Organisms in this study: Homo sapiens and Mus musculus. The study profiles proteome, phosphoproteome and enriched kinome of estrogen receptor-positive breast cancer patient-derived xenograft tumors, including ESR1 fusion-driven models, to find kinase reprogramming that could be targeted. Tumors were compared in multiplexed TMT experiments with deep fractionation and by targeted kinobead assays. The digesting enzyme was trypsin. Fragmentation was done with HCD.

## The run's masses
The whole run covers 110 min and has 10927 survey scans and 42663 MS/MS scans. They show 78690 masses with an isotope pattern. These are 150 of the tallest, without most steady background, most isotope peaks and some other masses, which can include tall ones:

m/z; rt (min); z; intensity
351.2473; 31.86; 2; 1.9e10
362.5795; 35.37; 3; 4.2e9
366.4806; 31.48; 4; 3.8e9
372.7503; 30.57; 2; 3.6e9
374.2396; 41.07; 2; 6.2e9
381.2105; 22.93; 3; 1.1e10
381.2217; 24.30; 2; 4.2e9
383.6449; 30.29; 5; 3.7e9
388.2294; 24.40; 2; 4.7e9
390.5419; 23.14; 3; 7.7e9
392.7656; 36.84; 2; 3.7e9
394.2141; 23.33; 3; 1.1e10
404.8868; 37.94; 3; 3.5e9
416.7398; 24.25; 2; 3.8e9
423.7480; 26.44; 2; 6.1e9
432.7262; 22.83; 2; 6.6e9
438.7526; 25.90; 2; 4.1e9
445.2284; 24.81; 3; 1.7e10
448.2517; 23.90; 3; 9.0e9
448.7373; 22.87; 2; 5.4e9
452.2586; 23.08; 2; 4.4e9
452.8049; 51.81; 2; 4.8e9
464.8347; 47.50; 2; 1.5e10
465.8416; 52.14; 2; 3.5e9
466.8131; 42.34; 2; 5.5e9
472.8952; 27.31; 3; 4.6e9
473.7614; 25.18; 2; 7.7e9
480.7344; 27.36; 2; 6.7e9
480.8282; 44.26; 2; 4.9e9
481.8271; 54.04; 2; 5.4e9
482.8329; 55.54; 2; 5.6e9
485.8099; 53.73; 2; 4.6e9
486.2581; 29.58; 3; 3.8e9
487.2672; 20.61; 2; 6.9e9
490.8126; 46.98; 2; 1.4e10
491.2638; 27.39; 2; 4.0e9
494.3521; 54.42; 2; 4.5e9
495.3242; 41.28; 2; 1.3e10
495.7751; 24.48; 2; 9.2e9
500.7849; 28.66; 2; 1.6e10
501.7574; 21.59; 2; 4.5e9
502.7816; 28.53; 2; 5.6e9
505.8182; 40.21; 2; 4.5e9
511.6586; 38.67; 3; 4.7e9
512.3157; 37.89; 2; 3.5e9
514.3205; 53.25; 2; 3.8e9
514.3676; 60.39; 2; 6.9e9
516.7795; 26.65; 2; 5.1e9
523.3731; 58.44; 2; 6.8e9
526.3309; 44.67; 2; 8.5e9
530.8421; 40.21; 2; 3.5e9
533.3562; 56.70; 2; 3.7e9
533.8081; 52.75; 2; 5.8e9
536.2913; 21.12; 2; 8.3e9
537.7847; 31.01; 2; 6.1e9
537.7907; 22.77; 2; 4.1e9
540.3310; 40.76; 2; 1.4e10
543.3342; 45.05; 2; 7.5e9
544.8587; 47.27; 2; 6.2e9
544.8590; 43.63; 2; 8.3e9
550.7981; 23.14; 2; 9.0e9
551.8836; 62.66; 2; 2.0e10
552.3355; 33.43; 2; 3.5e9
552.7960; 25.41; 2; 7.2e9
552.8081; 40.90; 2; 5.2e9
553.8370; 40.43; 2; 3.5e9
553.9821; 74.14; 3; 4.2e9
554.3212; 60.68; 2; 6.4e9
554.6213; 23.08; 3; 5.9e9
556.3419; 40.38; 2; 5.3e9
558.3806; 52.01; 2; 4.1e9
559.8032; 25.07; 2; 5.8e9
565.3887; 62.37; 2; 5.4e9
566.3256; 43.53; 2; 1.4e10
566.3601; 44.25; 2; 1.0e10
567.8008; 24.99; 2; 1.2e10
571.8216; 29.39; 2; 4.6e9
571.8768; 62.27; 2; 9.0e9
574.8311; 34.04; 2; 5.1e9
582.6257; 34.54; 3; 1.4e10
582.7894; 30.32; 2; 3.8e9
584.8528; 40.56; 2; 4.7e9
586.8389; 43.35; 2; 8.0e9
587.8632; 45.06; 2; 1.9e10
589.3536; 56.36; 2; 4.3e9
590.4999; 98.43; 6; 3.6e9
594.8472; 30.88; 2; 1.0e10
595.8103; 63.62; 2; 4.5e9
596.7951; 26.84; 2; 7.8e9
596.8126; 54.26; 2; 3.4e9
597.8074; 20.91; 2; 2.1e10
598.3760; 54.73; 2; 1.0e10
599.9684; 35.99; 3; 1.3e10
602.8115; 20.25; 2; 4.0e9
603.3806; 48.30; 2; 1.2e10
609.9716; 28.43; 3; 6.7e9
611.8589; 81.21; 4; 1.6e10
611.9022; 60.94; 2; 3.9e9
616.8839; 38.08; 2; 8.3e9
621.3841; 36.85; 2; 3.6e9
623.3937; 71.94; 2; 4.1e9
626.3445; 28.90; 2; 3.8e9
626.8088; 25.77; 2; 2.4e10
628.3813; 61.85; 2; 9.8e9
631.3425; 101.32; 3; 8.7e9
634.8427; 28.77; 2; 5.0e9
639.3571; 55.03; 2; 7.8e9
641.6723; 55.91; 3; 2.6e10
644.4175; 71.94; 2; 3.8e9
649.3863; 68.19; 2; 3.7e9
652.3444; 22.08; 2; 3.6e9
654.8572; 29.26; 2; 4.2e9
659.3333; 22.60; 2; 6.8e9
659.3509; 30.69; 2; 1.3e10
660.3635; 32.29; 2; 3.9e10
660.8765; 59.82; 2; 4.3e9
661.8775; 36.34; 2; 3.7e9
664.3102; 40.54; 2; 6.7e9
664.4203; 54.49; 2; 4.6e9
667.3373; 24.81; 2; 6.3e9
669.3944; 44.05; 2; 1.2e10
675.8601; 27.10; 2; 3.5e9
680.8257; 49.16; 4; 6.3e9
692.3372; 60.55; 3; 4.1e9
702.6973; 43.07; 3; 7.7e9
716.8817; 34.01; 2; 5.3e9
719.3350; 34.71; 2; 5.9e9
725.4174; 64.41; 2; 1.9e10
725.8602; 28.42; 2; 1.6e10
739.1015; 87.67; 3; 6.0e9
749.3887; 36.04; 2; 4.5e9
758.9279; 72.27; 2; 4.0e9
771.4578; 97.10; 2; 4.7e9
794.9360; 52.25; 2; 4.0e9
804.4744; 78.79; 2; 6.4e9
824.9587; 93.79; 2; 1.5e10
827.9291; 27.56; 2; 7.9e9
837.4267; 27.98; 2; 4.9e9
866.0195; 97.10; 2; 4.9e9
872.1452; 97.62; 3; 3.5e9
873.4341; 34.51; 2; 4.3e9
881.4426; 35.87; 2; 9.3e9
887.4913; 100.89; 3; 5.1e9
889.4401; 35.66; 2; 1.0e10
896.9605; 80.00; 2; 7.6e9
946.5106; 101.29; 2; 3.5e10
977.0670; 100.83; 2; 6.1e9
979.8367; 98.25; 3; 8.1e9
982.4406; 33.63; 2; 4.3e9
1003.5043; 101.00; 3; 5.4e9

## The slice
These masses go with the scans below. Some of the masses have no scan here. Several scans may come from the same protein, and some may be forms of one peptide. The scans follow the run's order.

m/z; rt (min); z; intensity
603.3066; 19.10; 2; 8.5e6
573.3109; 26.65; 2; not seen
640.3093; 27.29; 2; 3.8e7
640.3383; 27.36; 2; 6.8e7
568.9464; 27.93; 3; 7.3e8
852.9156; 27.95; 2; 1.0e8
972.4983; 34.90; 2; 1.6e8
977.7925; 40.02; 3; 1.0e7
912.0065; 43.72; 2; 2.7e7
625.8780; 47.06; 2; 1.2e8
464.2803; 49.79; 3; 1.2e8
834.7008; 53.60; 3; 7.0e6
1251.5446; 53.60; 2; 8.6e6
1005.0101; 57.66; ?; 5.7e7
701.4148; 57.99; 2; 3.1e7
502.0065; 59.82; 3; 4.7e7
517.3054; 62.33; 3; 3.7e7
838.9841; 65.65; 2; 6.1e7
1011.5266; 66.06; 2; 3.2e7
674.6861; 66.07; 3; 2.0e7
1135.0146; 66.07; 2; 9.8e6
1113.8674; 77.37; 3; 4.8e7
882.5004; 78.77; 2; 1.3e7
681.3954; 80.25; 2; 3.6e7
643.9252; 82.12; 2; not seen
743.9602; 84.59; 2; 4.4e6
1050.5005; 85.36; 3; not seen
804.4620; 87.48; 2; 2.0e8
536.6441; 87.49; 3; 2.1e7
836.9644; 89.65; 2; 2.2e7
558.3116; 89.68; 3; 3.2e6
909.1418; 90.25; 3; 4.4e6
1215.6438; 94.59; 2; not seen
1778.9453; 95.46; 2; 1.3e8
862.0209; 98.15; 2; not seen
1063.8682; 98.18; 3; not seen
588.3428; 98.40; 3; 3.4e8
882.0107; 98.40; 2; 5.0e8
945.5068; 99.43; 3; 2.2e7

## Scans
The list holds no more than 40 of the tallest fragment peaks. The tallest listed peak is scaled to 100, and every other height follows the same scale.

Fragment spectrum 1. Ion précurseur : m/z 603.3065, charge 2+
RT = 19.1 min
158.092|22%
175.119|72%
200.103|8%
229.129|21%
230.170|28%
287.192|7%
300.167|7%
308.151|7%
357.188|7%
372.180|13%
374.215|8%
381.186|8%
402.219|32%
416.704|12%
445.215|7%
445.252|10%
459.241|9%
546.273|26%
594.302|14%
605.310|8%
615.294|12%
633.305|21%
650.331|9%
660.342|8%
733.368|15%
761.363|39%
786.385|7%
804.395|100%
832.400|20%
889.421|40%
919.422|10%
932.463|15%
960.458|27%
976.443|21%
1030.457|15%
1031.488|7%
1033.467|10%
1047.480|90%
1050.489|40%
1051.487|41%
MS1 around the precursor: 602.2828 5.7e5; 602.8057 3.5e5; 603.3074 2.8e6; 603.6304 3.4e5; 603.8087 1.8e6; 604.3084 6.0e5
Peak labels:
m/z 158.092: y(1)-NH3
m/z 175.119: y(1)
m/z 230.170: intact tag
m/z 287.192: b(1)
m/z 357.188: y(3)-NH3
m/z 374.215: y(3)
m/z 445.252: y(4)
m/z 546.273: b(4)
m/z 594.302: prec-H2O²⁺
m/z 660.342: y(6)
m/z 733.368: a(6)
m/z 761.363: b(6)
m/z 832.400: b(7)
m/z 919.422: y(9)
m/z 1031.488: b(9)
Best candidate: [+229.1629]-GSGDQSAAQR - 0.90; alternatively [+229.1629]-GSGDSQAAQR - 0.05

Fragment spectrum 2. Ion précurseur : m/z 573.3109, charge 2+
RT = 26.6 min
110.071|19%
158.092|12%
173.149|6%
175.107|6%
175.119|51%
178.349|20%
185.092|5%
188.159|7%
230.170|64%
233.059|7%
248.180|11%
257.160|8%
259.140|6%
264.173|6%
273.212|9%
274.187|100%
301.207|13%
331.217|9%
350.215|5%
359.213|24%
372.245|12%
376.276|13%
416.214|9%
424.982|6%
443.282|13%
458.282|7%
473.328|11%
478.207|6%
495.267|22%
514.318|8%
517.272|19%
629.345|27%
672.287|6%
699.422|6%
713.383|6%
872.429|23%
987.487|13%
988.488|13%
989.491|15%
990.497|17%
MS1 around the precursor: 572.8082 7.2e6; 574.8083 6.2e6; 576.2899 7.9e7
Peak labels:
m/z 158.092: y(1)-NH3
m/z 175.119: y(1)
m/z 230.170: intact tag
m/z 257.160: y(2)-NH3
m/z 259.140: y(5)²⁺
m/z 273.212: a(1)
m/z 274.187: y(2)
m/z 301.207: b(1)
m/z 372.245: b(2)
m/z 443.282: b(3)
m/z 514.318: b(4)
m/z 517.272: y(5)
m/z 629.345: b(5)
m/z 872.429: b(8)
Best candidate: [+229.1629]-AAAADAGDVR - 0.99

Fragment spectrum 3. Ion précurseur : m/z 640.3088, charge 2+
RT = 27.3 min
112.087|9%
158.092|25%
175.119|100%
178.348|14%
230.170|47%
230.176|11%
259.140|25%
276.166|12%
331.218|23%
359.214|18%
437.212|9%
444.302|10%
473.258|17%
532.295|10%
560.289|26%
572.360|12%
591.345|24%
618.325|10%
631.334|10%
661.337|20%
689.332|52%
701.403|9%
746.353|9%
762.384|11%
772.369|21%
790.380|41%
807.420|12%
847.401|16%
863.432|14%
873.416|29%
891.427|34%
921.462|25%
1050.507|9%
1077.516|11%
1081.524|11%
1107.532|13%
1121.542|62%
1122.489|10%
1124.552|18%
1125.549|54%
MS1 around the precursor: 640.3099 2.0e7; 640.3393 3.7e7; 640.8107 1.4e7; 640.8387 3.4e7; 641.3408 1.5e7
Peak labels:
m/z 112.087: Imm-R-NH3
m/z 158.092: y(1)-NH3
m/z 175.119: y(1)
m/z 230.170: intact tag
m/z 331.218: b(1)
m/z 444.302: b(2)
m/z 572.360: b(3)
m/z 701.403: b(4)
Best candidate: [+229.1629]-TLQEEC[+57.0215]DR - 0.99
Further peaks fit a co-eluting peptide: [+229.1629]-ENSETTLTR [z=2] - y(2) 276.166, b(2) 473.258, b(3) 560.289, y(5) 591.345, b(4) 689.332, b(5) 790.380, y(7) 807.420, b(6) 891.427, y(8) 921.462

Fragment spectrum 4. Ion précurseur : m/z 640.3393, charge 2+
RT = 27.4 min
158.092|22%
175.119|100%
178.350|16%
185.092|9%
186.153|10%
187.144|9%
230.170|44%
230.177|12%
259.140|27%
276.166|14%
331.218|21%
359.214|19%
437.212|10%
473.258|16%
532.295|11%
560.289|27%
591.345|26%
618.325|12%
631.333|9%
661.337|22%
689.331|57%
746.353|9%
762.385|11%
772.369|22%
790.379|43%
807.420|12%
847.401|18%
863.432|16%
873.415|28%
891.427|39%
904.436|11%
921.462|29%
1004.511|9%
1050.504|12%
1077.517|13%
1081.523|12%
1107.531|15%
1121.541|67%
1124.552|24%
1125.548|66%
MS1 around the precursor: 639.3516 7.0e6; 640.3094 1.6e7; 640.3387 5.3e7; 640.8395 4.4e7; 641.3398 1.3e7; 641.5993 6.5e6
Peak labels:
m/z 158.092: y(1)-NH3
m/z 175.119: y(1)
m/z 230.170: intact tag
m/z 259.140: y(2)-NH3
m/z 276.166: y(2)
m/z 331.218: a(1)
m/z 359.214: b(1)
m/z 473.258: b(2)
m/z 532.295: a(3)
m/z 560.289: b(3)
m/z 591.345: y(5)
m/z 631.333: prec-H2O²⁺
m/z 661.337: a(4)
m/z 689.331: b(4)
m/z 762.385: a(5)
m/z 772.369: b(5)-H2O
m/z 790.379: b(5)
m/z 807.420: y(7)
m/z 863.432: a(6)
m/z 873.415: b(6)-H2O
m/z 891.427: b(6)
m/z 904.436: y(8)-NH3
m/z 921.462: y(8)
m/z 1004.511: b(7)
Best candidate: [+229.1629]-ENSETTLTR - 0.99

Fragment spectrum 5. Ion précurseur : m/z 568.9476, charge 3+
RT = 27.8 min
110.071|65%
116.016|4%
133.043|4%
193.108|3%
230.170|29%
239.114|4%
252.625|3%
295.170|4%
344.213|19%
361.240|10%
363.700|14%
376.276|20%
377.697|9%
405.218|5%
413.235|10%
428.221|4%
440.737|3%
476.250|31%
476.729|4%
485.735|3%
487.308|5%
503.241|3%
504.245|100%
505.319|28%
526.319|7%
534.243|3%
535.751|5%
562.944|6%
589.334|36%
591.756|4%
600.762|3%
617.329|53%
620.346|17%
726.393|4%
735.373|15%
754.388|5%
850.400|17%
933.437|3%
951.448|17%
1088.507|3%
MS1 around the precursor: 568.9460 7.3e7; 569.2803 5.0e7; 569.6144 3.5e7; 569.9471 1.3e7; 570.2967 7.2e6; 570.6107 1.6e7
Peak labels:
m/z 110.071: Imm-H
m/z 133.043: Imm-C(cam)
m/z 230.170: intact tag
m/z 239.114: int(HT)
m/z 344.213: b(1)
m/z 376.276: y(1)
m/z 377.697: b(4)²⁺
m/z 428.221: b(5)²⁺
m/z 476.250: a(2)
m/z 476.729: b(6)-H2O²⁺
m/z 485.735: b(6)²⁺
m/z 487.308: y(2)-H2O
m/z 504.245: b(2)
m/z 505.319: y(2)
m/z 534.243: b(7)-H2O²⁺
m/z 535.751: y(7)-H2O²⁺
m/z 562.944: prec-H2O³⁺
m/z 589.334: a(3)
m/z 591.756: b(8)-H2O²⁺
m/z 600.762: b(8)²⁺
m/z 617.329: b(3)
m/z 620.346: y(3)
m/z 726.393: a(4)
m/z 735.373: y(4)
m/z 754.388: b(4)
m/z 850.400: y(5)
m/z 933.437: y(6)-H2O
m/z 951.448: y(6)
m/z 1088.507: y(7)
Best candidate: [+229.1629]-NC[+57.0215]IHTDDDEK[+229.1629] - 0.99

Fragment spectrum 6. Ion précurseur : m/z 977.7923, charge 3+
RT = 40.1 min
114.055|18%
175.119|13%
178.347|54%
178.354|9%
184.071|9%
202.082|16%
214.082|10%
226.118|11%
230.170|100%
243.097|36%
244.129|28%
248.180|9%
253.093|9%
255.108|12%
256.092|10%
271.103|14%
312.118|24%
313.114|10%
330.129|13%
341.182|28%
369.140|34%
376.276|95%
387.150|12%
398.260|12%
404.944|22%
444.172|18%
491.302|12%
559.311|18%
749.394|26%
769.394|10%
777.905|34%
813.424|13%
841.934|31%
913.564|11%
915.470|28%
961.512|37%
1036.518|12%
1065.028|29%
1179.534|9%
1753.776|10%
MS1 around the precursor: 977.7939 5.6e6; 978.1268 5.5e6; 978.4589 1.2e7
Peak labels:
m/z 114.055: b(1)
m/z 184.071: int(NS-H2O)
m/z 202.082: int(NS)
m/z 226.118: int(AGP)
m/z 230.170: intact tag
m/z 243.097: b(2)
m/z 312.118: b(3)-H2O
m/z 330.129: b(3)
m/z 369.140: b(4)-H2O
m/z 376.276: y(1)
m/z 387.150: b(4)
m/z 444.172: b(5)
m/z 491.302: y(2)
m/z 559.311: y(8)²⁺
m/z 749.394: y(12)²⁺
m/z 769.394: y(13)-NH3²⁺
m/z 777.905: y(13)²⁺
m/z 813.424: y(14)²⁺
m/z 841.934: y(15)²⁺
m/z 915.470: y(16)²⁺
m/z 961.512: y(7)
m/z 1036.518: y(20)²⁺
m/z 1065.028: y(21)²⁺
Best candidate: [+42.0106]-AESGGSSGGAGGGGAFGAGPGPERPNSTADK[+229.1629] - 0.99

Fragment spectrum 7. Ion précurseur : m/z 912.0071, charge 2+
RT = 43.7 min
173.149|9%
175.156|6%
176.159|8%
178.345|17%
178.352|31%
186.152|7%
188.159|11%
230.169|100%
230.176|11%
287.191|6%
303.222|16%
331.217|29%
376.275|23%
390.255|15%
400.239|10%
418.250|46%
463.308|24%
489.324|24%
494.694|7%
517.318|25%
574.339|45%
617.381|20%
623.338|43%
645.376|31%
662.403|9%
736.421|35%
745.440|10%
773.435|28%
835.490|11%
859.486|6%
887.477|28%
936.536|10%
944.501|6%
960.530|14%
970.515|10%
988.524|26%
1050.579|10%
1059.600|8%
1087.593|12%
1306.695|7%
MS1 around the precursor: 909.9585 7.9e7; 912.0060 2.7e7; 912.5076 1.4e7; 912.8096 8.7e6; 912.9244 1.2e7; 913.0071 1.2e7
Peak labels:
m/z 230.169: intact tag
m/z 303.222: a(1)
m/z 331.217: b(1)
m/z 376.275: y(1)
m/z 390.255: a(2)
m/z 400.239: b(2)-H2O
m/z 418.250: b(2)
m/z 463.308: y(2)
m/z 489.324: a(3)
m/z 517.318: b(3)
m/z 574.339: b(4)
m/z 617.381: a(5)
m/z 623.338: y(3)
m/z 645.376: b(5)
m/z 736.421: y(4)
m/z 745.440: a(6)
m/z 773.435: b(6)
m/z 835.490: y(5)
m/z 859.486: a(7)
m/z 887.477: b(7)
m/z 936.536: y(6)
m/z 960.530: a(8)
m/z 970.515: b(8)-H2O
m/z 988.524: b(8)
m/z 1050.579: y(7)
m/z 1059.600: a(9)
m/z 1087.593: b(9)
m/z 1306.695: y(10)
Best candidate: [+229.1629]-TSVGAQNTVIC[+57.0215]SK[+229.1629] - 0.99

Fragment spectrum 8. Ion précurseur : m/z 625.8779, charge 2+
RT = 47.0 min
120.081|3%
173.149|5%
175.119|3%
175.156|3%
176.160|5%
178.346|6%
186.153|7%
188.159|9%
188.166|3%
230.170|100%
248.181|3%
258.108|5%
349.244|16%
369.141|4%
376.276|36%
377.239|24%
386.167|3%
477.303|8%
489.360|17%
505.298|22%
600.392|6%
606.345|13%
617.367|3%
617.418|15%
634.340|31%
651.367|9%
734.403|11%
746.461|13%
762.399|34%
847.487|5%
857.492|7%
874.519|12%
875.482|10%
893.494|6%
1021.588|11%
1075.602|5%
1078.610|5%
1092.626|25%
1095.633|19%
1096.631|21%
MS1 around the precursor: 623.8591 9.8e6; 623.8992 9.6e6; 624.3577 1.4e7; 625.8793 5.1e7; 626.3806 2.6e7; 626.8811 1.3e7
Peak labels:
m/z 120.081: Imm-F
m/z 230.170: intact tag
m/z 258.108: int(QE)
m/z 349.244: a(1)
m/z 376.276: y(1)
m/z 377.239: b(1)
m/z 477.303: a(2)
m/z 505.298: b(2)
m/z 600.392: y(4)-NH3
m/z 606.345: a(3)
m/z 617.367: prec-NH3²⁺
m/z 617.418: y(4)
m/z 634.340: b(3)
m/z 746.461: y(5)
m/z 847.487: a(6)
m/z 857.492: y(6)-NH3
m/z 874.519: y(6)
m/z 875.482: b(6)
Best candidate: [+229.1629]-FQEAAVK[+229.1629] - 0.55

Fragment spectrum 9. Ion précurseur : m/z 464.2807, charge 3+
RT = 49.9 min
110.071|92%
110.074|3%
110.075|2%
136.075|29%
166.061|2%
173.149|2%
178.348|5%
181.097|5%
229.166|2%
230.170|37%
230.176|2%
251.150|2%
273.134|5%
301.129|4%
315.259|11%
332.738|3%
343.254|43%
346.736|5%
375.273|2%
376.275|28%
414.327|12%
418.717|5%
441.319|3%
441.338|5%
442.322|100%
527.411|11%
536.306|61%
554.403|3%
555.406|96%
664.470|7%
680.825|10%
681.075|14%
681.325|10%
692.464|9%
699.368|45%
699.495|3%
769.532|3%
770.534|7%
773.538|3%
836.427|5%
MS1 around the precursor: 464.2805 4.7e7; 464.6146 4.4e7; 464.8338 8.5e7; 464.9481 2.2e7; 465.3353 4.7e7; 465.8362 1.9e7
Peak labels:
m/z 110.071: Imm-H
m/z 136.075: Imm-Y
m/z 230.170: intact tag
m/z 251.150: int(LH)
m/z 273.134: int(HY-CO)
m/z 301.129: int(HY)
m/z 315.259: a(1)
m/z 343.254: b(1)
m/z 346.736: b(4)²⁺
m/z 376.275: y(1)
m/z 414.327: a(2)
m/z 418.717: y(4)²⁺
m/z 442.322: b(2)
m/z 527.411: a(3)
m/z 536.306: y(2)
m/z 555.406: b(3)
m/z 664.470: a(4)
m/z 692.464: b(4)
m/z 699.368: y(3)
m/z 836.427: y(4)
Best candidate: [+229.1629]-LVLHYC[+57.0215]K[+229.1629] - 0.99

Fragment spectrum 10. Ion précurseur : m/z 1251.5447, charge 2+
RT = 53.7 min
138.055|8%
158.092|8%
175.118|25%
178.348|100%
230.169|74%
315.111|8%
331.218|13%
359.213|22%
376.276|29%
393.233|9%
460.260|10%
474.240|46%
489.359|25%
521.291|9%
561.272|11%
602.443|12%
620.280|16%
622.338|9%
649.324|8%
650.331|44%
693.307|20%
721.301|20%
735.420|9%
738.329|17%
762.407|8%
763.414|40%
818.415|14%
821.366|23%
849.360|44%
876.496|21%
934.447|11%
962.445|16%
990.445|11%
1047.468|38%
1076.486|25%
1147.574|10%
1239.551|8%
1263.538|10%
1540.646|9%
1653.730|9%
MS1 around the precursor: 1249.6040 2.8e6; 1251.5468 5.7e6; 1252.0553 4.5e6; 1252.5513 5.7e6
Peak labels:
m/z 158.092: y(1)-NH3
m/z 175.118: y(1)
m/z 230.169: intact tag
m/z 315.111: int(GPC[+57.0215])
m/z 331.218: a(1)
m/z 359.213: b(1)
m/z 474.240: b(2)
m/z 561.272: b(3)
m/z 620.280: y(5)
m/z 693.307: a(4)
m/z 721.301: b(4)
m/z 821.366: a(5)
m/z 849.360: b(5)
m/z 934.447: a(6)
m/z 962.445: b(6)
m/z 990.445: y(8)
m/z 1047.468: y(9)
m/z 1076.486: b(7)
m/z 1239.551: b(8)
m/z 1263.538: y(11)
m/z 1540.646: y(13)
m/z 1653.730: y(14)
Best candidate: [+229.1629]-EDSC[+57.0215]QLNYSEGPC[+57.0215]LGMQER - 0.99

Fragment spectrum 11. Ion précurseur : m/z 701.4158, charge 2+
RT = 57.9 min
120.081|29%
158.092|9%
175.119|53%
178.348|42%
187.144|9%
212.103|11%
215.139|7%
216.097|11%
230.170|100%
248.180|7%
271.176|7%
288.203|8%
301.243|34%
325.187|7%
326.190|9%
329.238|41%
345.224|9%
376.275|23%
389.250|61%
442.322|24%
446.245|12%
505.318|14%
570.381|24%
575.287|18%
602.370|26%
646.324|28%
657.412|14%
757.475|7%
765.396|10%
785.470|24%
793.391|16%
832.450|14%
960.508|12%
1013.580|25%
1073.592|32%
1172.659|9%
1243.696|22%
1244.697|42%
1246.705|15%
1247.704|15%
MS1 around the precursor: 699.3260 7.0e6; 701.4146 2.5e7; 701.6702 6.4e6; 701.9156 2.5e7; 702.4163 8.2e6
Peak labels:
m/z 158.092: y(1)-NH3
m/z 175.119: y(1)
m/z 187.144: int(TL-CO)
m/z 215.139: int(TL)
m/z 216.097: int(QS)
m/z 230.170: intact tag
m/z 271.176: y(2)-NH3
m/z 288.203: y(2)
m/z 301.243: a(1)
m/z 329.238: b(1)
m/z 389.250: y(3)
m/z 442.322: b(2)
m/z 570.381: b(3)
m/z 657.412: b(4)
m/z 757.475: a(5)
m/z 785.470: b(5)
m/z 832.450: y(7)
m/z 960.508: y(8)
m/z 1013.580: b(7)
m/z 1073.592: y(9)
Best candidate: [+229.1629]-VLQSQLDTLR - 0.99

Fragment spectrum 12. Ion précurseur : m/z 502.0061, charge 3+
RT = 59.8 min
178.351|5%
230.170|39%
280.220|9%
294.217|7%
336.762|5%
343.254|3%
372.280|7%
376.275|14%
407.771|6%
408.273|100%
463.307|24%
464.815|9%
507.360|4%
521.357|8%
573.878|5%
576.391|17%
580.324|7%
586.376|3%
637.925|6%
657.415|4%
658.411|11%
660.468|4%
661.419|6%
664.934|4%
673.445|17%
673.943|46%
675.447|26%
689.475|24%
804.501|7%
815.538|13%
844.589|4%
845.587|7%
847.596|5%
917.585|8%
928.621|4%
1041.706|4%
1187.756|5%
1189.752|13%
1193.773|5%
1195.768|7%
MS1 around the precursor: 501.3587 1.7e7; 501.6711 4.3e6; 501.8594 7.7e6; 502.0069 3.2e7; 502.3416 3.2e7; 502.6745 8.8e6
Peak labels:
m/z 230.170: intact tag
m/z 294.217: b(1)²⁺
m/z 376.275: y(1)
m/z 408.273: b(3)²⁺
m/z 463.307: y(2)
m/z 464.815: b(4)²⁺
m/z 521.357: b(5)²⁺
m/z 576.391: y(3)
m/z 689.475: y(4)
m/z 804.501: y(5)
m/z 815.538: b(3)
m/z 917.585: y(6)
m/z 928.621: b(4)
m/z 1041.706: b(5)
Best candidate: [+229.1629]-K[+229.1629]LDILSK[+229.1629] - 0.80; alternatively [+229.1629]-K[+229.1629]LDLISK[+229.1629] - 0.10; alternatively [+229.1629]-K[+229.1629]IDLLSK[+229.1629] - 0.10

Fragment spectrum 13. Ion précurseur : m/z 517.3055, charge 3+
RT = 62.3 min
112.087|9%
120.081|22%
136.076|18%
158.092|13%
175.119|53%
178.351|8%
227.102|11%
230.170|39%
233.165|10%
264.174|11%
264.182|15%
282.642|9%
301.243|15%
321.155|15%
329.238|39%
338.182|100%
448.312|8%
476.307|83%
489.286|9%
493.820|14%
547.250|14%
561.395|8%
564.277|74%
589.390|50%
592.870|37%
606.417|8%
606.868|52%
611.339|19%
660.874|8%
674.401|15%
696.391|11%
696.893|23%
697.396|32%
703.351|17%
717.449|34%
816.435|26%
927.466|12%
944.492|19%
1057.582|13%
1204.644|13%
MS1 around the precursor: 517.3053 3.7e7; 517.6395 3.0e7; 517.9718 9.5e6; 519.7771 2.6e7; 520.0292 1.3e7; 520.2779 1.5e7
Peak labels:
m/z 112.087: Imm-R-NH3
m/z 120.081: Imm-F
m/z 136.076: Imm-Y
m/z 158.092: y(1)-NH3
m/z 175.119: y(1)
m/z 227.102: int(PE)
m/z 230.170: intact tag
m/z 282.642: y(4)²⁺
m/z 301.243: a(1)
m/z 321.155: y(2)-NH3
m/z 329.238: b(1)
m/z 338.182: y(2)
m/z 448.312: a(2)
m/z 476.307: b(2)
m/z 493.820: b(6)²⁺
m/z 547.250: y(4)-NH3
m/z 561.395: a(3)
m/z 564.277: y(4)
m/z 589.390: b(3)
m/z 606.868: b(8)²⁺
m/z 611.339: y(9)²⁺
m/z 703.351: y(5)-NH3
m/z 717.449: b(4)
m/z 816.435: y(6)-NH3
m/z 944.492: y(7)-NH3
m/z 1057.582: y(8)-NH3
m/z 1204.644: y(9)-NH3
Best candidate: [+229.1629]-VFLQLRPEYR - 0.99

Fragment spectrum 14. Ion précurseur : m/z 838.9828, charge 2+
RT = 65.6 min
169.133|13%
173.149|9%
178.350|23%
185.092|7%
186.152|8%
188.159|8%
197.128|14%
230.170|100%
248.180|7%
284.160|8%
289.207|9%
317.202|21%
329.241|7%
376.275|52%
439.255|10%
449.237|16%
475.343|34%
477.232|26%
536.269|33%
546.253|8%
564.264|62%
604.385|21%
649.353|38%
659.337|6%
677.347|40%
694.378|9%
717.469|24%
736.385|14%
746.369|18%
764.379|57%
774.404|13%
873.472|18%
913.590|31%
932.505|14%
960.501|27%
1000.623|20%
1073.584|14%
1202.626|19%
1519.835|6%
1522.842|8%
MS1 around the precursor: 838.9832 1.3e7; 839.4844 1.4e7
Peak labels:
m/z 169.133: int(PV-CO)
m/z 185.092: int(SP)
m/z 197.128: int(PV)
m/z 230.170: intact tag
m/z 284.160: int(SPV)
m/z 289.207: a(1)
m/z 317.202: b(1)
m/z 376.275: y(1)
m/z 439.255: int(PVLE)
m/z 449.237: a(2)
m/z 475.343: y(2)
m/z 477.232: b(2)
m/z 536.269: a(3)
m/z 546.253: b(3)-H2O
m/z 564.264: b(3)
m/z 604.385: y(3)
m/z 649.353: a(4)
m/z 659.337: b(4)-H2O
m/z 677.347: b(4)
m/z 717.469: y(4)
m/z 736.385: a(5)
m/z 746.369: b(5)-H2O
m/z 764.379: b(5)
m/z 913.590: y(6)
m/z 932.505: a(7)
m/z 960.501: b(7)
m/z 1000.623: y(7)
m/z 1073.584: b(8)
m/z 1202.626: b(9)
Best candidate: [+229.1629]-SC[+57.0215]SISPVLEVK[+229.1629] - 0.99

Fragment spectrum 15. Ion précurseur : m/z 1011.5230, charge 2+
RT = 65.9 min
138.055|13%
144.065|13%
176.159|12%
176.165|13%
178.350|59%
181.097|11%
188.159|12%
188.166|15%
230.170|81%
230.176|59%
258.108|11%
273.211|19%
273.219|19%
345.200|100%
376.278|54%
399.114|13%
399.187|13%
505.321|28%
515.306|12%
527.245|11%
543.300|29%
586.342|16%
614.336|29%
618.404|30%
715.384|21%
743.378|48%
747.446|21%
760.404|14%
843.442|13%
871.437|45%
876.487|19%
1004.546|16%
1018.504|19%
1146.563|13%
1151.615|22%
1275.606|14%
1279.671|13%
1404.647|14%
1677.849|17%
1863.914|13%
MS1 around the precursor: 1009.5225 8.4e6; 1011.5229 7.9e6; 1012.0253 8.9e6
Peak labels:
m/z 230.170: intact tag
m/z 258.108: int(EQ)
m/z 345.200: b(1)
m/z 376.278: y(1)
m/z 399.187: int(PTAE)
m/z 505.321: y(2)
m/z 515.306: a(3)
m/z 527.245: int(PTAEQ)
m/z 543.300: b(3)
m/z 586.342: a(4)
m/z 614.336: b(4)
m/z 618.404: y(3)
m/z 715.384: a(5)
m/z 743.378: b(5)
m/z 747.446: y(4)
m/z 843.442: a(6)
m/z 871.437: b(6)
m/z 876.487: y(5)
m/z 1004.546: y(6)
m/z 1018.504: b(7)
m/z 1146.563: b(8)
m/z 1151.615: y(7)
m/z 1275.606: b(9)
m/z 1279.671: y(8)
m/z 1404.647: b(10)
m/z 1677.849: y(12)
Best candidate: [+229.1629]-DPTAEQFQEELEK[+229.1629] - 0.99

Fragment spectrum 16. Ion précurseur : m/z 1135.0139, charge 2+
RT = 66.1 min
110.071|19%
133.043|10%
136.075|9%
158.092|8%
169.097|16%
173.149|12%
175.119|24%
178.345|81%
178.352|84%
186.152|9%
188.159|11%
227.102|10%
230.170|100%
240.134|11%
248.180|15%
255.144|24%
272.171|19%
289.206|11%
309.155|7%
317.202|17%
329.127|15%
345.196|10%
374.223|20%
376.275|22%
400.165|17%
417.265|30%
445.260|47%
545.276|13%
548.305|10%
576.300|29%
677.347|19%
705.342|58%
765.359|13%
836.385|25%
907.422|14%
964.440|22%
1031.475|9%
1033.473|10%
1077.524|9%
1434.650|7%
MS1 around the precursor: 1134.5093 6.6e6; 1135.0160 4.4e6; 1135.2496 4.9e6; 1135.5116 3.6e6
Peak labels:
m/z 133.043: Imm-C(cam)
m/z 158.092: y(1)-NH3
m/z 169.097: int(PA)
m/z 175.119: y(1)
m/z 230.170: intact tag
m/z 240.134: int(PAA)
m/z 255.144: y(2)-NH3
m/z 272.171: y(2)
m/z 289.206: a(1)
m/z 317.202: b(1)
m/z 329.127: int(C[+57.0215]PA)
m/z 374.223: b(2)
m/z 400.165: int(C[+57.0215]PAA)
m/z 417.265: a(3)
m/z 445.260: b(3)
m/z 548.305: a(4)
m/z 576.300: b(4)
m/z 677.347: a(5)
m/z 705.342: b(5)
m/z 836.385: b(6)
m/z 907.422: b(7)
m/z 964.440: b(8)
m/z 1031.475: y(9)
m/z 1077.524: b(9)
Best candidate: [+229.1629]-SGAMEMAGLC[+57.0215]PAAC[+57.0215]MQTPR via the M+1 peak - 0.99

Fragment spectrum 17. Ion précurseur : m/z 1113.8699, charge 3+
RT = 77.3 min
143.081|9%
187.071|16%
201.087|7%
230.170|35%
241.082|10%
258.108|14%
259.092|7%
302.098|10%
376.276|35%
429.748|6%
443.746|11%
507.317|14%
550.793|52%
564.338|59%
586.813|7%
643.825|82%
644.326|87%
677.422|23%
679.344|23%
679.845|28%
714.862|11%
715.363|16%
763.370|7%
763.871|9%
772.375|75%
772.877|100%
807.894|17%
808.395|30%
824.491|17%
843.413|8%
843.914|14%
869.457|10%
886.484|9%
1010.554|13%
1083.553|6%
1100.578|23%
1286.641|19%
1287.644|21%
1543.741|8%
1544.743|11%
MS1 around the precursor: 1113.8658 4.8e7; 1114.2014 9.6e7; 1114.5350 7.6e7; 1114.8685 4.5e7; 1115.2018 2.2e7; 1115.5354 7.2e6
Peak labels:
m/z 143.081: int(AA)
m/z 187.071: int(DA)
m/z 201.087: int(AE)
m/z 230.170: intact tag
m/z 241.082: int(EE-H2O)
m/z 258.108: int(ADA)
m/z 259.092: int(EE)
m/z 302.098: int(DAD)
m/z 376.276: y(1)
m/z 443.746: b(5)²⁺
m/z 507.317: y(2)
m/z 550.793: b(7)²⁺
m/z 564.338: y(3)
m/z 643.825: b(9)²⁺
m/z 644.326: b(9)²⁺ isotope
m/z 677.422: y(4)
m/z 679.344: b(10)²⁺
m/z 679.845: b(10)²⁺ isotope
m/z 714.862: b(11)²⁺
m/z 715.363: b(11)²⁺ isotope
m/z 763.370: b(12)-H2O²⁺
m/z 763.871: b(12)-H2O²⁺ isotope
m/z 772.375: b(12)²⁺
m/z 772.877: b(12)²⁺ isotope
m/z 807.894: b(13)²⁺
m/z 808.395: b(13)²⁺ isotope
m/z 824.491: y(5)
m/z 843.413: b(14)²⁺
m/z 843.914: b(14)²⁺ isotope
m/z 869.457: b(5)-NH3
m/z 886.484: b(5)
m/z 1010.554: y(7)
m/z 1083.553: b(7)-NH3
m/z 1100.578: b(7)
m/z 1286.641: b(9)
m/z 1287.644: b(9) isotope
m/z 1543.741: b(12)
m/z 1544.743: b(12) isotope
Best candidate: [+229.1629]-LREEEVDADAADAAAAEEEDGEFLGMK[+229.1629] - 0.99

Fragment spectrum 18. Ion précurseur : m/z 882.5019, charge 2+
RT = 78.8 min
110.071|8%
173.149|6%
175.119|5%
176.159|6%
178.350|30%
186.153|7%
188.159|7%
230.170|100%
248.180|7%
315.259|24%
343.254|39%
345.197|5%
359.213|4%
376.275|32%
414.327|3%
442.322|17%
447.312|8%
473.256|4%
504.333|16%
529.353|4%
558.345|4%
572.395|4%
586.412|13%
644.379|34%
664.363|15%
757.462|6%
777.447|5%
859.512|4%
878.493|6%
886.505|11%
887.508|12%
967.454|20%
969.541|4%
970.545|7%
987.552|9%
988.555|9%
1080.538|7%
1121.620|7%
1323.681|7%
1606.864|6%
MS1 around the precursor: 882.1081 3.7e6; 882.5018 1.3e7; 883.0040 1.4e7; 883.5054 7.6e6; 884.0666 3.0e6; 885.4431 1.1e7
Peak labels:
m/z 230.170: intact tag
m/z 315.259: a(1)
m/z 343.254: b(1)
m/z 376.275: y(1)
m/z 414.327: a(2)
m/z 442.322: b(2)
m/z 447.312: y(2)
m/z 504.333: y(3)
m/z 529.353: b(3)
m/z 644.379: b(4)
m/z 664.363: y(4)
m/z 757.462: b(5)
m/z 777.447: y(5)
m/z 878.493: y(6)
m/z 886.505: b(6)
m/z 887.508: b(6) isotope
m/z 969.541: b(7)-H2O
m/z 987.552: b(7)
m/z 988.555: b(7) isotope
Best candidate: [+229.1629]-LVSDLETIC[+57.0215]GAK[+229.1629] - 0.99

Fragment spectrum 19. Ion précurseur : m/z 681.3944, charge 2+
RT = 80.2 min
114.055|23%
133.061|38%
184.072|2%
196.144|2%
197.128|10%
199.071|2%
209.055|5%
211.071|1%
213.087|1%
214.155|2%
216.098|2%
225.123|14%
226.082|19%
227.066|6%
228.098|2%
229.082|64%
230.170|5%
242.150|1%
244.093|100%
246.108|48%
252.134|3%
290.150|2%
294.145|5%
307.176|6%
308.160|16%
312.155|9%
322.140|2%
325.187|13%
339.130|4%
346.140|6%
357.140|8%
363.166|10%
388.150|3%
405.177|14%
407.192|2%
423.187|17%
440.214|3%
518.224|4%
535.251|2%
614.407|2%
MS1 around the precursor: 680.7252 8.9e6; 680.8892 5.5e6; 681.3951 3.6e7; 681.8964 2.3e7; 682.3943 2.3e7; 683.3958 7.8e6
Peak labels: no ion series assigned
Best candidate: unassigned

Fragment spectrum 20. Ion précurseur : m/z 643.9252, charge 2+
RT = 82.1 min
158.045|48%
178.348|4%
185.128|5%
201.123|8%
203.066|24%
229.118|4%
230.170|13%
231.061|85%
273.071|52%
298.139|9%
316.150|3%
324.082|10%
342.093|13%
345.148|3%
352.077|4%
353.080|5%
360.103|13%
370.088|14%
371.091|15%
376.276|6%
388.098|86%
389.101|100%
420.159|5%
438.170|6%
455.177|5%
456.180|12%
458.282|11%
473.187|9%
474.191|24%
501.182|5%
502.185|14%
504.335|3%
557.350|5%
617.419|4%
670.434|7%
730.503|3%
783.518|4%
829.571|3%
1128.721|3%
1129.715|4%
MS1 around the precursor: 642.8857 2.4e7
Peak labels:
m/z 230.170: intact tag
m/z 376.276: y(1)
m/z 458.282: b(2)
m/z 504.335: y(2)
m/z 557.350: b(3)
m/z 617.419: y(3)
m/z 670.434: b(4)
m/z 730.503: y(4)
m/z 783.518: b(5)
m/z 829.571: y(5)
Best candidate: [+229.1629]-LDVLLQK[+229.1629] - 0.90

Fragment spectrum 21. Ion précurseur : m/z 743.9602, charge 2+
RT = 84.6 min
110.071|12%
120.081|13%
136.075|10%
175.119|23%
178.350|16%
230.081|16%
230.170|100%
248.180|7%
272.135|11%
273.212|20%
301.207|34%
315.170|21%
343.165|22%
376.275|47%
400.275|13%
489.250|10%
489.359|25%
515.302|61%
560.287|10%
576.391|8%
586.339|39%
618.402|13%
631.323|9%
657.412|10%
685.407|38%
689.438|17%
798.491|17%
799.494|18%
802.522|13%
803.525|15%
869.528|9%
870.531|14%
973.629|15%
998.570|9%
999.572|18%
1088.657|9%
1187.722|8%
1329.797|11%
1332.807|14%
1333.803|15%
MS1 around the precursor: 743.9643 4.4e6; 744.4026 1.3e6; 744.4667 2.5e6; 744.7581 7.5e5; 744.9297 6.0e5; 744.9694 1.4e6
Peak labels: no ion series assigned
Best candidate: no reliable match

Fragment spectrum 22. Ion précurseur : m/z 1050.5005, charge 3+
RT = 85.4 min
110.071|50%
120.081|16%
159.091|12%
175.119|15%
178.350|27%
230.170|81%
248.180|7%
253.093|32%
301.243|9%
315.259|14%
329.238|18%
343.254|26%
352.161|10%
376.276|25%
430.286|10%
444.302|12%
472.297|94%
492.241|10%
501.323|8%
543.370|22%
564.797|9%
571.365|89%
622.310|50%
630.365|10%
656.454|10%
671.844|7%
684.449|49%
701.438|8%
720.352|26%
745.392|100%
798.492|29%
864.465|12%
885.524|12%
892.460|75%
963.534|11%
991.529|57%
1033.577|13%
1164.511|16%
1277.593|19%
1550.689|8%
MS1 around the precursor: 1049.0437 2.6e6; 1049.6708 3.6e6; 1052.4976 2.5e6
Peak labels:
m/z 110.071: Imm-H
m/z 120.081: Imm-F
m/z 175.119: y(1)
m/z 230.170: intact tag
m/z 253.093: int(HD)
m/z 301.243: a(1)
m/z 329.238: b(1)
m/z 352.161: int(VHD)
m/z 430.286: b(2)
m/z 492.241: y(4)
m/z 501.323: b(3)
m/z 564.797: b(8)²⁺
m/z 622.310: b(9)²⁺
m/z 630.365: b(4)
m/z 671.844: b(10)²⁺
m/z 720.352: y(6)
m/z 745.392: b(5)
m/z 864.465: a(6)
m/z 892.460: b(6)
m/z 963.534: a(7)
m/z 991.529: b(7)
m/z 1164.511: y(10)
m/z 1277.593: y(11)
m/z 1550.689: y(14)
Best candidate: [+229.1629]-VTAEDFVHDVEQSADISQNDVEETSR - 0.90

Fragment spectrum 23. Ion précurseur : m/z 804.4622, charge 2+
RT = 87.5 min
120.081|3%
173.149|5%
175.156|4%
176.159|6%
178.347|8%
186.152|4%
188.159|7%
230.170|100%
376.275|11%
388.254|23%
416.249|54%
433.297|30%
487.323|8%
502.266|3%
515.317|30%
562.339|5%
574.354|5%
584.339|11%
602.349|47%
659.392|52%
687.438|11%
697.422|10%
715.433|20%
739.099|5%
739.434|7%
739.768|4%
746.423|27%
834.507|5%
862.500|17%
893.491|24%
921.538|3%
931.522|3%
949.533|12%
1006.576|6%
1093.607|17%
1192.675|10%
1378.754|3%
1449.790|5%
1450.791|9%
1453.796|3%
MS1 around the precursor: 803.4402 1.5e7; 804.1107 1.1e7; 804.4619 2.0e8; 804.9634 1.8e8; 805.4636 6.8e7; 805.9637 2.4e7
Peak labels:
m/z 120.081: Imm-F
m/z 230.170: intact tag
m/z 376.275: y(1)
m/z 388.254: a(1)
m/z 416.249: b(1)
m/z 433.297: y(2)
m/z 487.323: a(2)
m/z 515.317: b(2)
m/z 562.339: y(3)
m/z 574.354: a(3)
m/z 584.339: b(3)-H2O
m/z 602.349: b(3)
m/z 659.392: y(4)
m/z 687.438: a(4)
m/z 697.422: b(4)-H2O
m/z 715.433: b(4)
m/z 746.423: y(5)
m/z 834.507: a(5)
m/z 862.500: b(5)
m/z 893.491: y(6)
m/z 921.538: a(6)
m/z 931.522: b(6)-H2O
m/z 949.533: b(6)
m/z 1006.576: y(7)
m/z 1093.607: y(8)
m/z 1192.675: y(9)
Best candidate: [+229.1629]-WVSIFSPEGK[+229.1629] - 0.99

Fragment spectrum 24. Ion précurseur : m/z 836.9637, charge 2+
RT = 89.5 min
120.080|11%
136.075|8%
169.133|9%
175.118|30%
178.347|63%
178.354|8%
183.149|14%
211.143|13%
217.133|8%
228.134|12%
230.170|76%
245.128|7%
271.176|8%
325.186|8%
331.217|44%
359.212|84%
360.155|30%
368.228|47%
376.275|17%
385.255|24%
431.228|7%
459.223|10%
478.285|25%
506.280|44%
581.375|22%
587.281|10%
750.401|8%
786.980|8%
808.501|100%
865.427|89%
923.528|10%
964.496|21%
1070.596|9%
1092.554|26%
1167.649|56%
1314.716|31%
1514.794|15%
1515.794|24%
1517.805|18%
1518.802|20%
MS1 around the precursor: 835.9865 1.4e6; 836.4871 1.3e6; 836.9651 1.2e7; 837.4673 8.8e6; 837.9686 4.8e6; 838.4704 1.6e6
Peak labels:
m/z 120.080: Imm-F
m/z 175.118: y(1)
m/z 183.149: int(PL-CO)
m/z 211.143: int(PL)
m/z 217.133: int(FP-CO)
m/z 228.134: int(VQ)
m/z 230.170: intact tag
m/z 245.128: int(FP)
m/z 271.176: y(2)-NH3
m/z 325.186: int(VQP)
m/z 331.217: a(1)
m/z 359.212: b(1)
m/z 360.155: int(PFD)
m/z 368.228: y(3)-NH3
m/z 385.255: y(3)
m/z 459.223: int(PFDV)
m/z 478.285: a(2)
m/z 506.280: b(2)
m/z 581.375: y(5)
m/z 587.281: int(PFDVQ)
m/z 750.401: b(4)
m/z 808.501: y(7)
m/z 865.427: b(5)
m/z 923.528: y(8)
m/z 964.496: b(6)
m/z 1070.596: y(9)
m/z 1092.554: b(7)
m/z 1167.649: y(10)
m/z 1314.716: y(11)
Best candidate: [+229.1629]-EFPFDVQPVPLR - 0.99

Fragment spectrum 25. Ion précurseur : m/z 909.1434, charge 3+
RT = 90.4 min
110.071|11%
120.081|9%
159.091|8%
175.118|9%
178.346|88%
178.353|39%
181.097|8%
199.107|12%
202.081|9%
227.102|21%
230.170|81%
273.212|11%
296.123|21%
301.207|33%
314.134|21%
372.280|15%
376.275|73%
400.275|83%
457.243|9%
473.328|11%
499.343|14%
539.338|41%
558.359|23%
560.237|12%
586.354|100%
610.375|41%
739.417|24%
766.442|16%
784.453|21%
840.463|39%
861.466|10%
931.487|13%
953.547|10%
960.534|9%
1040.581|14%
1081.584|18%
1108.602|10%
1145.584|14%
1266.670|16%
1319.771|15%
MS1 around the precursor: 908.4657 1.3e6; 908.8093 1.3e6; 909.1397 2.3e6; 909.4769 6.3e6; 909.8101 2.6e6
Peak labels:
m/z 159.091: Imm-W
m/z 181.097: int(PT-H2O)
m/z 199.107: int(PT)
m/z 202.081: int(NS)
m/z 227.102: int(PE)
m/z 230.170: intact tag
m/z 273.212: a(1)
m/z 296.123: int(SPE-H2O)
m/z 301.207: b(1)
m/z 314.134: int(SPE)
m/z 372.280: a(2)
m/z 376.275: y(1)
m/z 400.275: b(2)
m/z 539.338: y(2)
m/z 558.359: a(3)
m/z 560.237: int(PTM[+15.9949]VD)
m/z 586.354: b(3)
m/z 610.375: y(3)
m/z 739.417: y(4)
m/z 766.442: b(5)-H2O
m/z 784.453: b(5)
m/z 840.463: y(5)
m/z 931.487: b(6)
m/z 953.547: y(6)
m/z 1040.581: y(7)
m/z 1081.584: b(8)-CH4SO
m/z 1145.584: b(8)
m/z 1266.670: y(9)
Best candidate: [+229.1629]-AVWPTM[+15.9949]VDINSPESLTEAYK[+229.1629] - 0.99

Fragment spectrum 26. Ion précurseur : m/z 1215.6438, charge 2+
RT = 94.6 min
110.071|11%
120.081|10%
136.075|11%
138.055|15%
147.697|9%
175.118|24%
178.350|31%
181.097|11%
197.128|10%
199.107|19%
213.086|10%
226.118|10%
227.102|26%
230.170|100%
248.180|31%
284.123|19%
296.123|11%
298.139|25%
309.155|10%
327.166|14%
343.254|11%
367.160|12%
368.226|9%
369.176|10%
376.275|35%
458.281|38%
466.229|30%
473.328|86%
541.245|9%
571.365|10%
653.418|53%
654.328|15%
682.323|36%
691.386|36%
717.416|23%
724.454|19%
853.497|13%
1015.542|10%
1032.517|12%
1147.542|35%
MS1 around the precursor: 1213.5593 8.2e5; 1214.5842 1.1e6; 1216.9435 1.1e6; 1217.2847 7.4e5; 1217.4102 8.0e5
Peak labels:
m/z 120.081: Imm-F
m/z 175.118: y(1)
m/z 230.170: intact tag
m/z 343.254: b(1)
m/z 458.281: b(2)
m/z 571.365: b(3)
m/z 691.386: y(6)
Best candidate: [+229.1629]-IDLSNNQISELAPDAFQGLR - 0.45; alternatively [+229.1629]-LDLSNNQISELAPDAFQGLR - 0.45

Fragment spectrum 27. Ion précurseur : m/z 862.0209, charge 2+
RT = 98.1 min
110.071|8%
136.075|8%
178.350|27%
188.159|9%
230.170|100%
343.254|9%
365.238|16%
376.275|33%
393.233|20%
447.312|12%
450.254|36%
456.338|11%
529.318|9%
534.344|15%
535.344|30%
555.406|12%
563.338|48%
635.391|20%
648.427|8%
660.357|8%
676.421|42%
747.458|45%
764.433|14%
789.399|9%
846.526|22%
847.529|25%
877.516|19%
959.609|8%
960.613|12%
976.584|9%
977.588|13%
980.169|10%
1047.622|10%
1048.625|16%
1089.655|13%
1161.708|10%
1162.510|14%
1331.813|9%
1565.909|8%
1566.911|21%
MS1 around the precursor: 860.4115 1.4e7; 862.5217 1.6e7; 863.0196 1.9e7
Peak labels:
m/z 136.075: Imm-Y
m/z 230.170: intact tag
m/z 365.238: a(1)
m/z 376.275: y(1)
m/z 393.233: b(1)
m/z 447.312: y(2)
m/z 450.254: b(2)
m/z 534.344: y(3)
m/z 535.344: a(3)
m/z 563.338: b(3)
m/z 635.391: y(4)
m/z 648.427: a(4)
m/z 676.421: b(4)
m/z 747.458: b(5)
m/z 764.433: y(5)
m/z 846.526: b(6)
m/z 877.516: y(6)
m/z 959.609: b(7)
m/z 976.584: y(7)
m/z 1047.622: y(8)
Best candidate: [+229.1629]-YGLLAVLETSAK[+229.1629] - 0.99

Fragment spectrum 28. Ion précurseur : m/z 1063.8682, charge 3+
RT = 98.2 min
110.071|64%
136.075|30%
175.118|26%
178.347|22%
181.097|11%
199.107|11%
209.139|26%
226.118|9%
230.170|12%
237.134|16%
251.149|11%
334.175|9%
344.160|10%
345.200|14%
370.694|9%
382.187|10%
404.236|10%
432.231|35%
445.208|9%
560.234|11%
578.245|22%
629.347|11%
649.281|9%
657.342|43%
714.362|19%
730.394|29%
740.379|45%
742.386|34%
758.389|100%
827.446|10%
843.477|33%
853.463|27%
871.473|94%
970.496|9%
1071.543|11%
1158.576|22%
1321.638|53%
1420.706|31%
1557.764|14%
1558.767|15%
Peak labels:
m/z 110.071: Imm-H
m/z 136.075: Imm-Y
m/z 175.118: y(1)
m/z 181.097: int(PT-H2O)
m/z 199.107: int(PT)
m/z 209.139: int(HV-CO)
m/z 226.118: int(PQ)
m/z 230.170: intact tag
m/z 237.134: int(HV)
m/z 251.149: int(LH)
m/z 334.175: int(GYI)
m/z 345.200: b(1)
m/z 404.236: a(2)
m/z 432.231: b(2)
m/z 578.245: int(PTYTD)
m/z 629.347: a(4)
m/z 649.281: int(PTYTDA)
m/z 657.342: b(4)
m/z 730.394: a(5)
m/z 740.379: b(5)-H2O
m/z 742.386: y(6)
m/z 758.389: b(5)
m/z 843.477: a(6)
m/z 853.463: b(6)-H2O
m/z 871.473: b(6)
m/z 970.496: y(8)
m/z 1071.543: y(9)
m/z 1158.576: y(10)
m/z 1321.638: y(11)
m/z 1420.706: y(12)
m/z 1557.764: y(13)
m/z 1558.767: y(13) isotope
Best candidate: [+229.1629]-DSPQTIPTYTDALHVYSTVEGYIAYR - 0.99

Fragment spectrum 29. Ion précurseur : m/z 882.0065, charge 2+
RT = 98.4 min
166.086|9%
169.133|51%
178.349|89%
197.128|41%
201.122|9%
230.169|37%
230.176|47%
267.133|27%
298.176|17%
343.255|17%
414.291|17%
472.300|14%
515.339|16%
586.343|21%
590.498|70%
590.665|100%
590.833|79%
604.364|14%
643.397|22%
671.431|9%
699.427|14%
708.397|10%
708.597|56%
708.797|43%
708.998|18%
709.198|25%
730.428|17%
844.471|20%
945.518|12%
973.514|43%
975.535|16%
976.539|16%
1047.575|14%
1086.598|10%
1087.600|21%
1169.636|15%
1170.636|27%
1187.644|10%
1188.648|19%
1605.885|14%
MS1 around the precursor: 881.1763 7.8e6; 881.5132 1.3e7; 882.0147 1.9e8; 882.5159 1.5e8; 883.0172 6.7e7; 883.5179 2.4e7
Peak labels:
m/z 230.169: intact tag
m/z 343.255: b(1)
m/z 472.300: b(2)
m/z 586.343: b(3)
m/z 604.364: y(3)
m/z 671.431: a(4)
m/z 699.427: b(4)
m/z 975.535: b(6)
m/z 976.539: b(6) isotope
m/z 1047.575: y(7)-NH3
Best candidate: [+229.1629]-LENLFEALNNK[+229.1629] - 0.90

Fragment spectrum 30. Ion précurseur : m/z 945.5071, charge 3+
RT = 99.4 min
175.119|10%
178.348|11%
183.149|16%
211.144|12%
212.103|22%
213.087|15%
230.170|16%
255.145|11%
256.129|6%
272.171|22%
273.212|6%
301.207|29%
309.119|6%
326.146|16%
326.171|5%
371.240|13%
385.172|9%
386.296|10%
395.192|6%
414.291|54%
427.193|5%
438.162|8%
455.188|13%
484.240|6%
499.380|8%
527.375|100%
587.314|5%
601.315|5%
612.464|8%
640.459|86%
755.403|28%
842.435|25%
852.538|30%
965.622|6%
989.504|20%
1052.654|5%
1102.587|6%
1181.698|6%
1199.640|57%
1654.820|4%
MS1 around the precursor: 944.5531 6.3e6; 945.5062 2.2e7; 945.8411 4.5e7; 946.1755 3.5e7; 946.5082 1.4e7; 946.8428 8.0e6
Peak labels:
m/z 175.119: y(1)
m/z 183.149: int(LP-CO)
m/z 211.144: int(LP)
m/z 212.103: int(PN)
m/z 213.087: int(PD)
m/z 230.170: intact tag
m/z 255.145: y(2)-NH3
m/z 256.129: int(SPA)
m/z 272.171: y(2)
m/z 273.212: a(1)
m/z 301.207: b(1)
m/z 326.146: int(PNN)
m/z 326.171: int(LPD)
m/z 371.240: y(3)
m/z 385.172: int(PASE)
m/z 386.296: a(2)
m/z 414.291: b(2)
m/z 455.188: int(EPNN)
m/z 484.240: int(PASEV)
m/z 499.380: a(3)
m/z 527.375: b(3)
m/z 587.314: y(5)
m/z 612.464: a(4)
m/z 640.459: b(4)
m/z 755.403: y(7)
m/z 842.435: y(8)
m/z 852.538: b(6)
m/z 965.622: b(7)
m/z 989.504: y(9)
m/z 1052.654: b(8)
m/z 1102.587: y(10)
m/z 1181.698: b(9)
m/z 1199.640: y(11)
Best candidate: [+229.1629]-AILLPDLSEPNNEPLFSPASEVPR - 0.99

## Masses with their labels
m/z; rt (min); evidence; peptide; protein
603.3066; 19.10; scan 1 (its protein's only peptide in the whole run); [+229.1629]-GSGDQSAAQR; RLIM (rests on one peptide)
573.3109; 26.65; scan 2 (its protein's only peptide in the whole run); [+229.1629]-AAAADAGDVR; Uncharacterized protein C1orf198 homolog (Q8C3W1) (rests on one peptide)
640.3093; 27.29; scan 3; [+229.1629]-TLQEEC[+57.0215]DR; MED22
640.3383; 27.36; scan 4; [+229.1629]-ENSETTLTR; LAD1
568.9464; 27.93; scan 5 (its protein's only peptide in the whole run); [+229.1629]-NC[+57.0215]IHTDDDEK[+229.1629]; SQOR (rests on one peptide)
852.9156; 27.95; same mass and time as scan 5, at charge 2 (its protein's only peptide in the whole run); [+229.1629]-NC[+57.0215]IHTDDDEK[+229.1629]; SQOR (rests on one peptide)
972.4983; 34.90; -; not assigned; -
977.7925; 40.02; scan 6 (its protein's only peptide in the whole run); [+42.0106]-AESGGSSGGAGGGGAFGAGPGPERPNSTADK[+229.1629]; KLHL26 (rests on one peptide)
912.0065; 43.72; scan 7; [+229.1629]-TSVGAQNTVIC[+57.0215]SK[+229.1629]; EPCAM
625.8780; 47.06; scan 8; [+229.1629]-FQEAAVK[+229.1629] (uncertain); -
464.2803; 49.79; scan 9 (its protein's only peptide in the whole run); [+229.1629]-LVLHYC[+57.0215]K[+229.1629]; ATG12 (rests on one peptide)
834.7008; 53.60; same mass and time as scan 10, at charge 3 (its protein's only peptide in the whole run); [+229.1629]-EDSC[+57.0215]QLNYSEGPC[+57.0215]LGMQER; Ambp (rests on one peptide)
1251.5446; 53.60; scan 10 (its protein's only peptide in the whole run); [+229.1629]-EDSC[+57.0215]QLNYSEGPC[+57.0215]LGMQER; Ambp (rests on one peptide)
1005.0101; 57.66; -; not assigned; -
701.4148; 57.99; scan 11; [+229.1629]-VLQSQLDTLR; TRIM3
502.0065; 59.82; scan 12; [+229.1629]-K[+229.1629]LDILSK[+229.1629] (I or L uncertain); ANKRD50 (or a close relative)
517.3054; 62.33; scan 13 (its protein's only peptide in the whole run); [+229.1629]-VFLQLRPEYR; FASTKD5 (rests on one peptide)
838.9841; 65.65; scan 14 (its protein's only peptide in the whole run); [+229.1629]-SC[+57.0215]SISPVLEVK[+229.1629]; SH3BP4 (rests on one peptide)
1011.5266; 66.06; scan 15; [+229.1629]-DPTAEQFQEELEK[+229.1629]; CASP14, a contaminant
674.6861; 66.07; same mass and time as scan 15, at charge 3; [+229.1629]-DPTAEQFQEELEK[+229.1629]; CASP14, a contaminant
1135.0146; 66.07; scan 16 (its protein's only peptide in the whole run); [+229.1629]-SGAMEMAGLC[+57.0215]PAAC[+57.0215]MQTPR via the M+1 peak; FASTKD5 (rests on one peptide)
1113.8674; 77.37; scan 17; [+229.1629]-LREEEVDADAADAAAAEEEDGEFLGMK[+229.1629]; YIPF3
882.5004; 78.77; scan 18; [+229.1629]-LVSDLETIC[+57.0215]GAK[+229.1629]; TRIM3
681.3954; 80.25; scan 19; not assigned; -
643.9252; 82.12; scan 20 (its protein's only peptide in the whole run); [+229.1629]-LDVLLQK[+229.1629]; RMDN2 (rests on one peptide)
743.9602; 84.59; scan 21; not assigned; -
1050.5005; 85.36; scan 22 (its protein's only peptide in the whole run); [+229.1629]-VTAEDFVHDVEQSADISQNDVEETSR; ZNF462 (rests on one peptide)
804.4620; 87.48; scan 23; [+229.1629]-WVSIFSPEGK[+229.1629]; TRIM3
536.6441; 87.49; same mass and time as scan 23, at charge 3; [+229.1629]-WVSIFSPEGK[+229.1629]; TRIM3
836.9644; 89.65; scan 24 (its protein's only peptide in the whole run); [+229.1629]-EFPFDVQPVPLR; AIDA (rests on one peptide)
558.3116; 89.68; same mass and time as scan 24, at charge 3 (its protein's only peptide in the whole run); [+229.1629]-EFPFDVQPVPLR; AIDA (rests on one peptide)
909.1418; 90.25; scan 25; [+229.1629]-AVWPTM[+15.9949]VDINSPESLTEAYK[+229.1629]; ACOX1
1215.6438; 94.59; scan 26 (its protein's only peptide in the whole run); [+229.1629]-IDLSNNQISELAPDAFQGLR (I or L uncertain); SLIT2 (rests on one peptide)
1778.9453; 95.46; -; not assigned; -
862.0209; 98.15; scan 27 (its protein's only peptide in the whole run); [+229.1629]-YGLLAVLETSAK[+229.1629]; RAB19 (rests on one peptide)
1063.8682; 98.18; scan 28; [+229.1629]-DSPQTIPTYTDALHVYSTVEGYIAYR; CASP14, a contaminant
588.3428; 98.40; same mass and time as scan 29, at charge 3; [+229.1629]-LENLFEALNNK[+229.1629]; CASP14, a contaminant
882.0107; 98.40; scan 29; [+229.1629]-LENLFEALNNK[+229.1629]; CASP14, a contaminant
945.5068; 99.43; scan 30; [+229.1629]-AILLPDLSEPNNEPLFSPASEVPR; AHCTF1

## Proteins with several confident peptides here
- Scans 11, 18 and 23: 3 peptides of Tripartite motif-containing protein 3 (TRIM3, O75382). These scans cover residues 219-230, 233-242 and 556-565 of its 744 residues.
- Scans 13 and 16: 2 peptides of FAST kinase domain-containing protein 5, mitochondrial (FASTKD5, Q7L8L6). These scans cover residues 117-126 and 676-694 of its 764 residues.
- Scans 15, 28 and 29: 3 peptides of Caspase-14 (CASP14, P31944), a common contaminant. These scans cover residues 55-67, 105-115 and 154-179 of its 242 residues.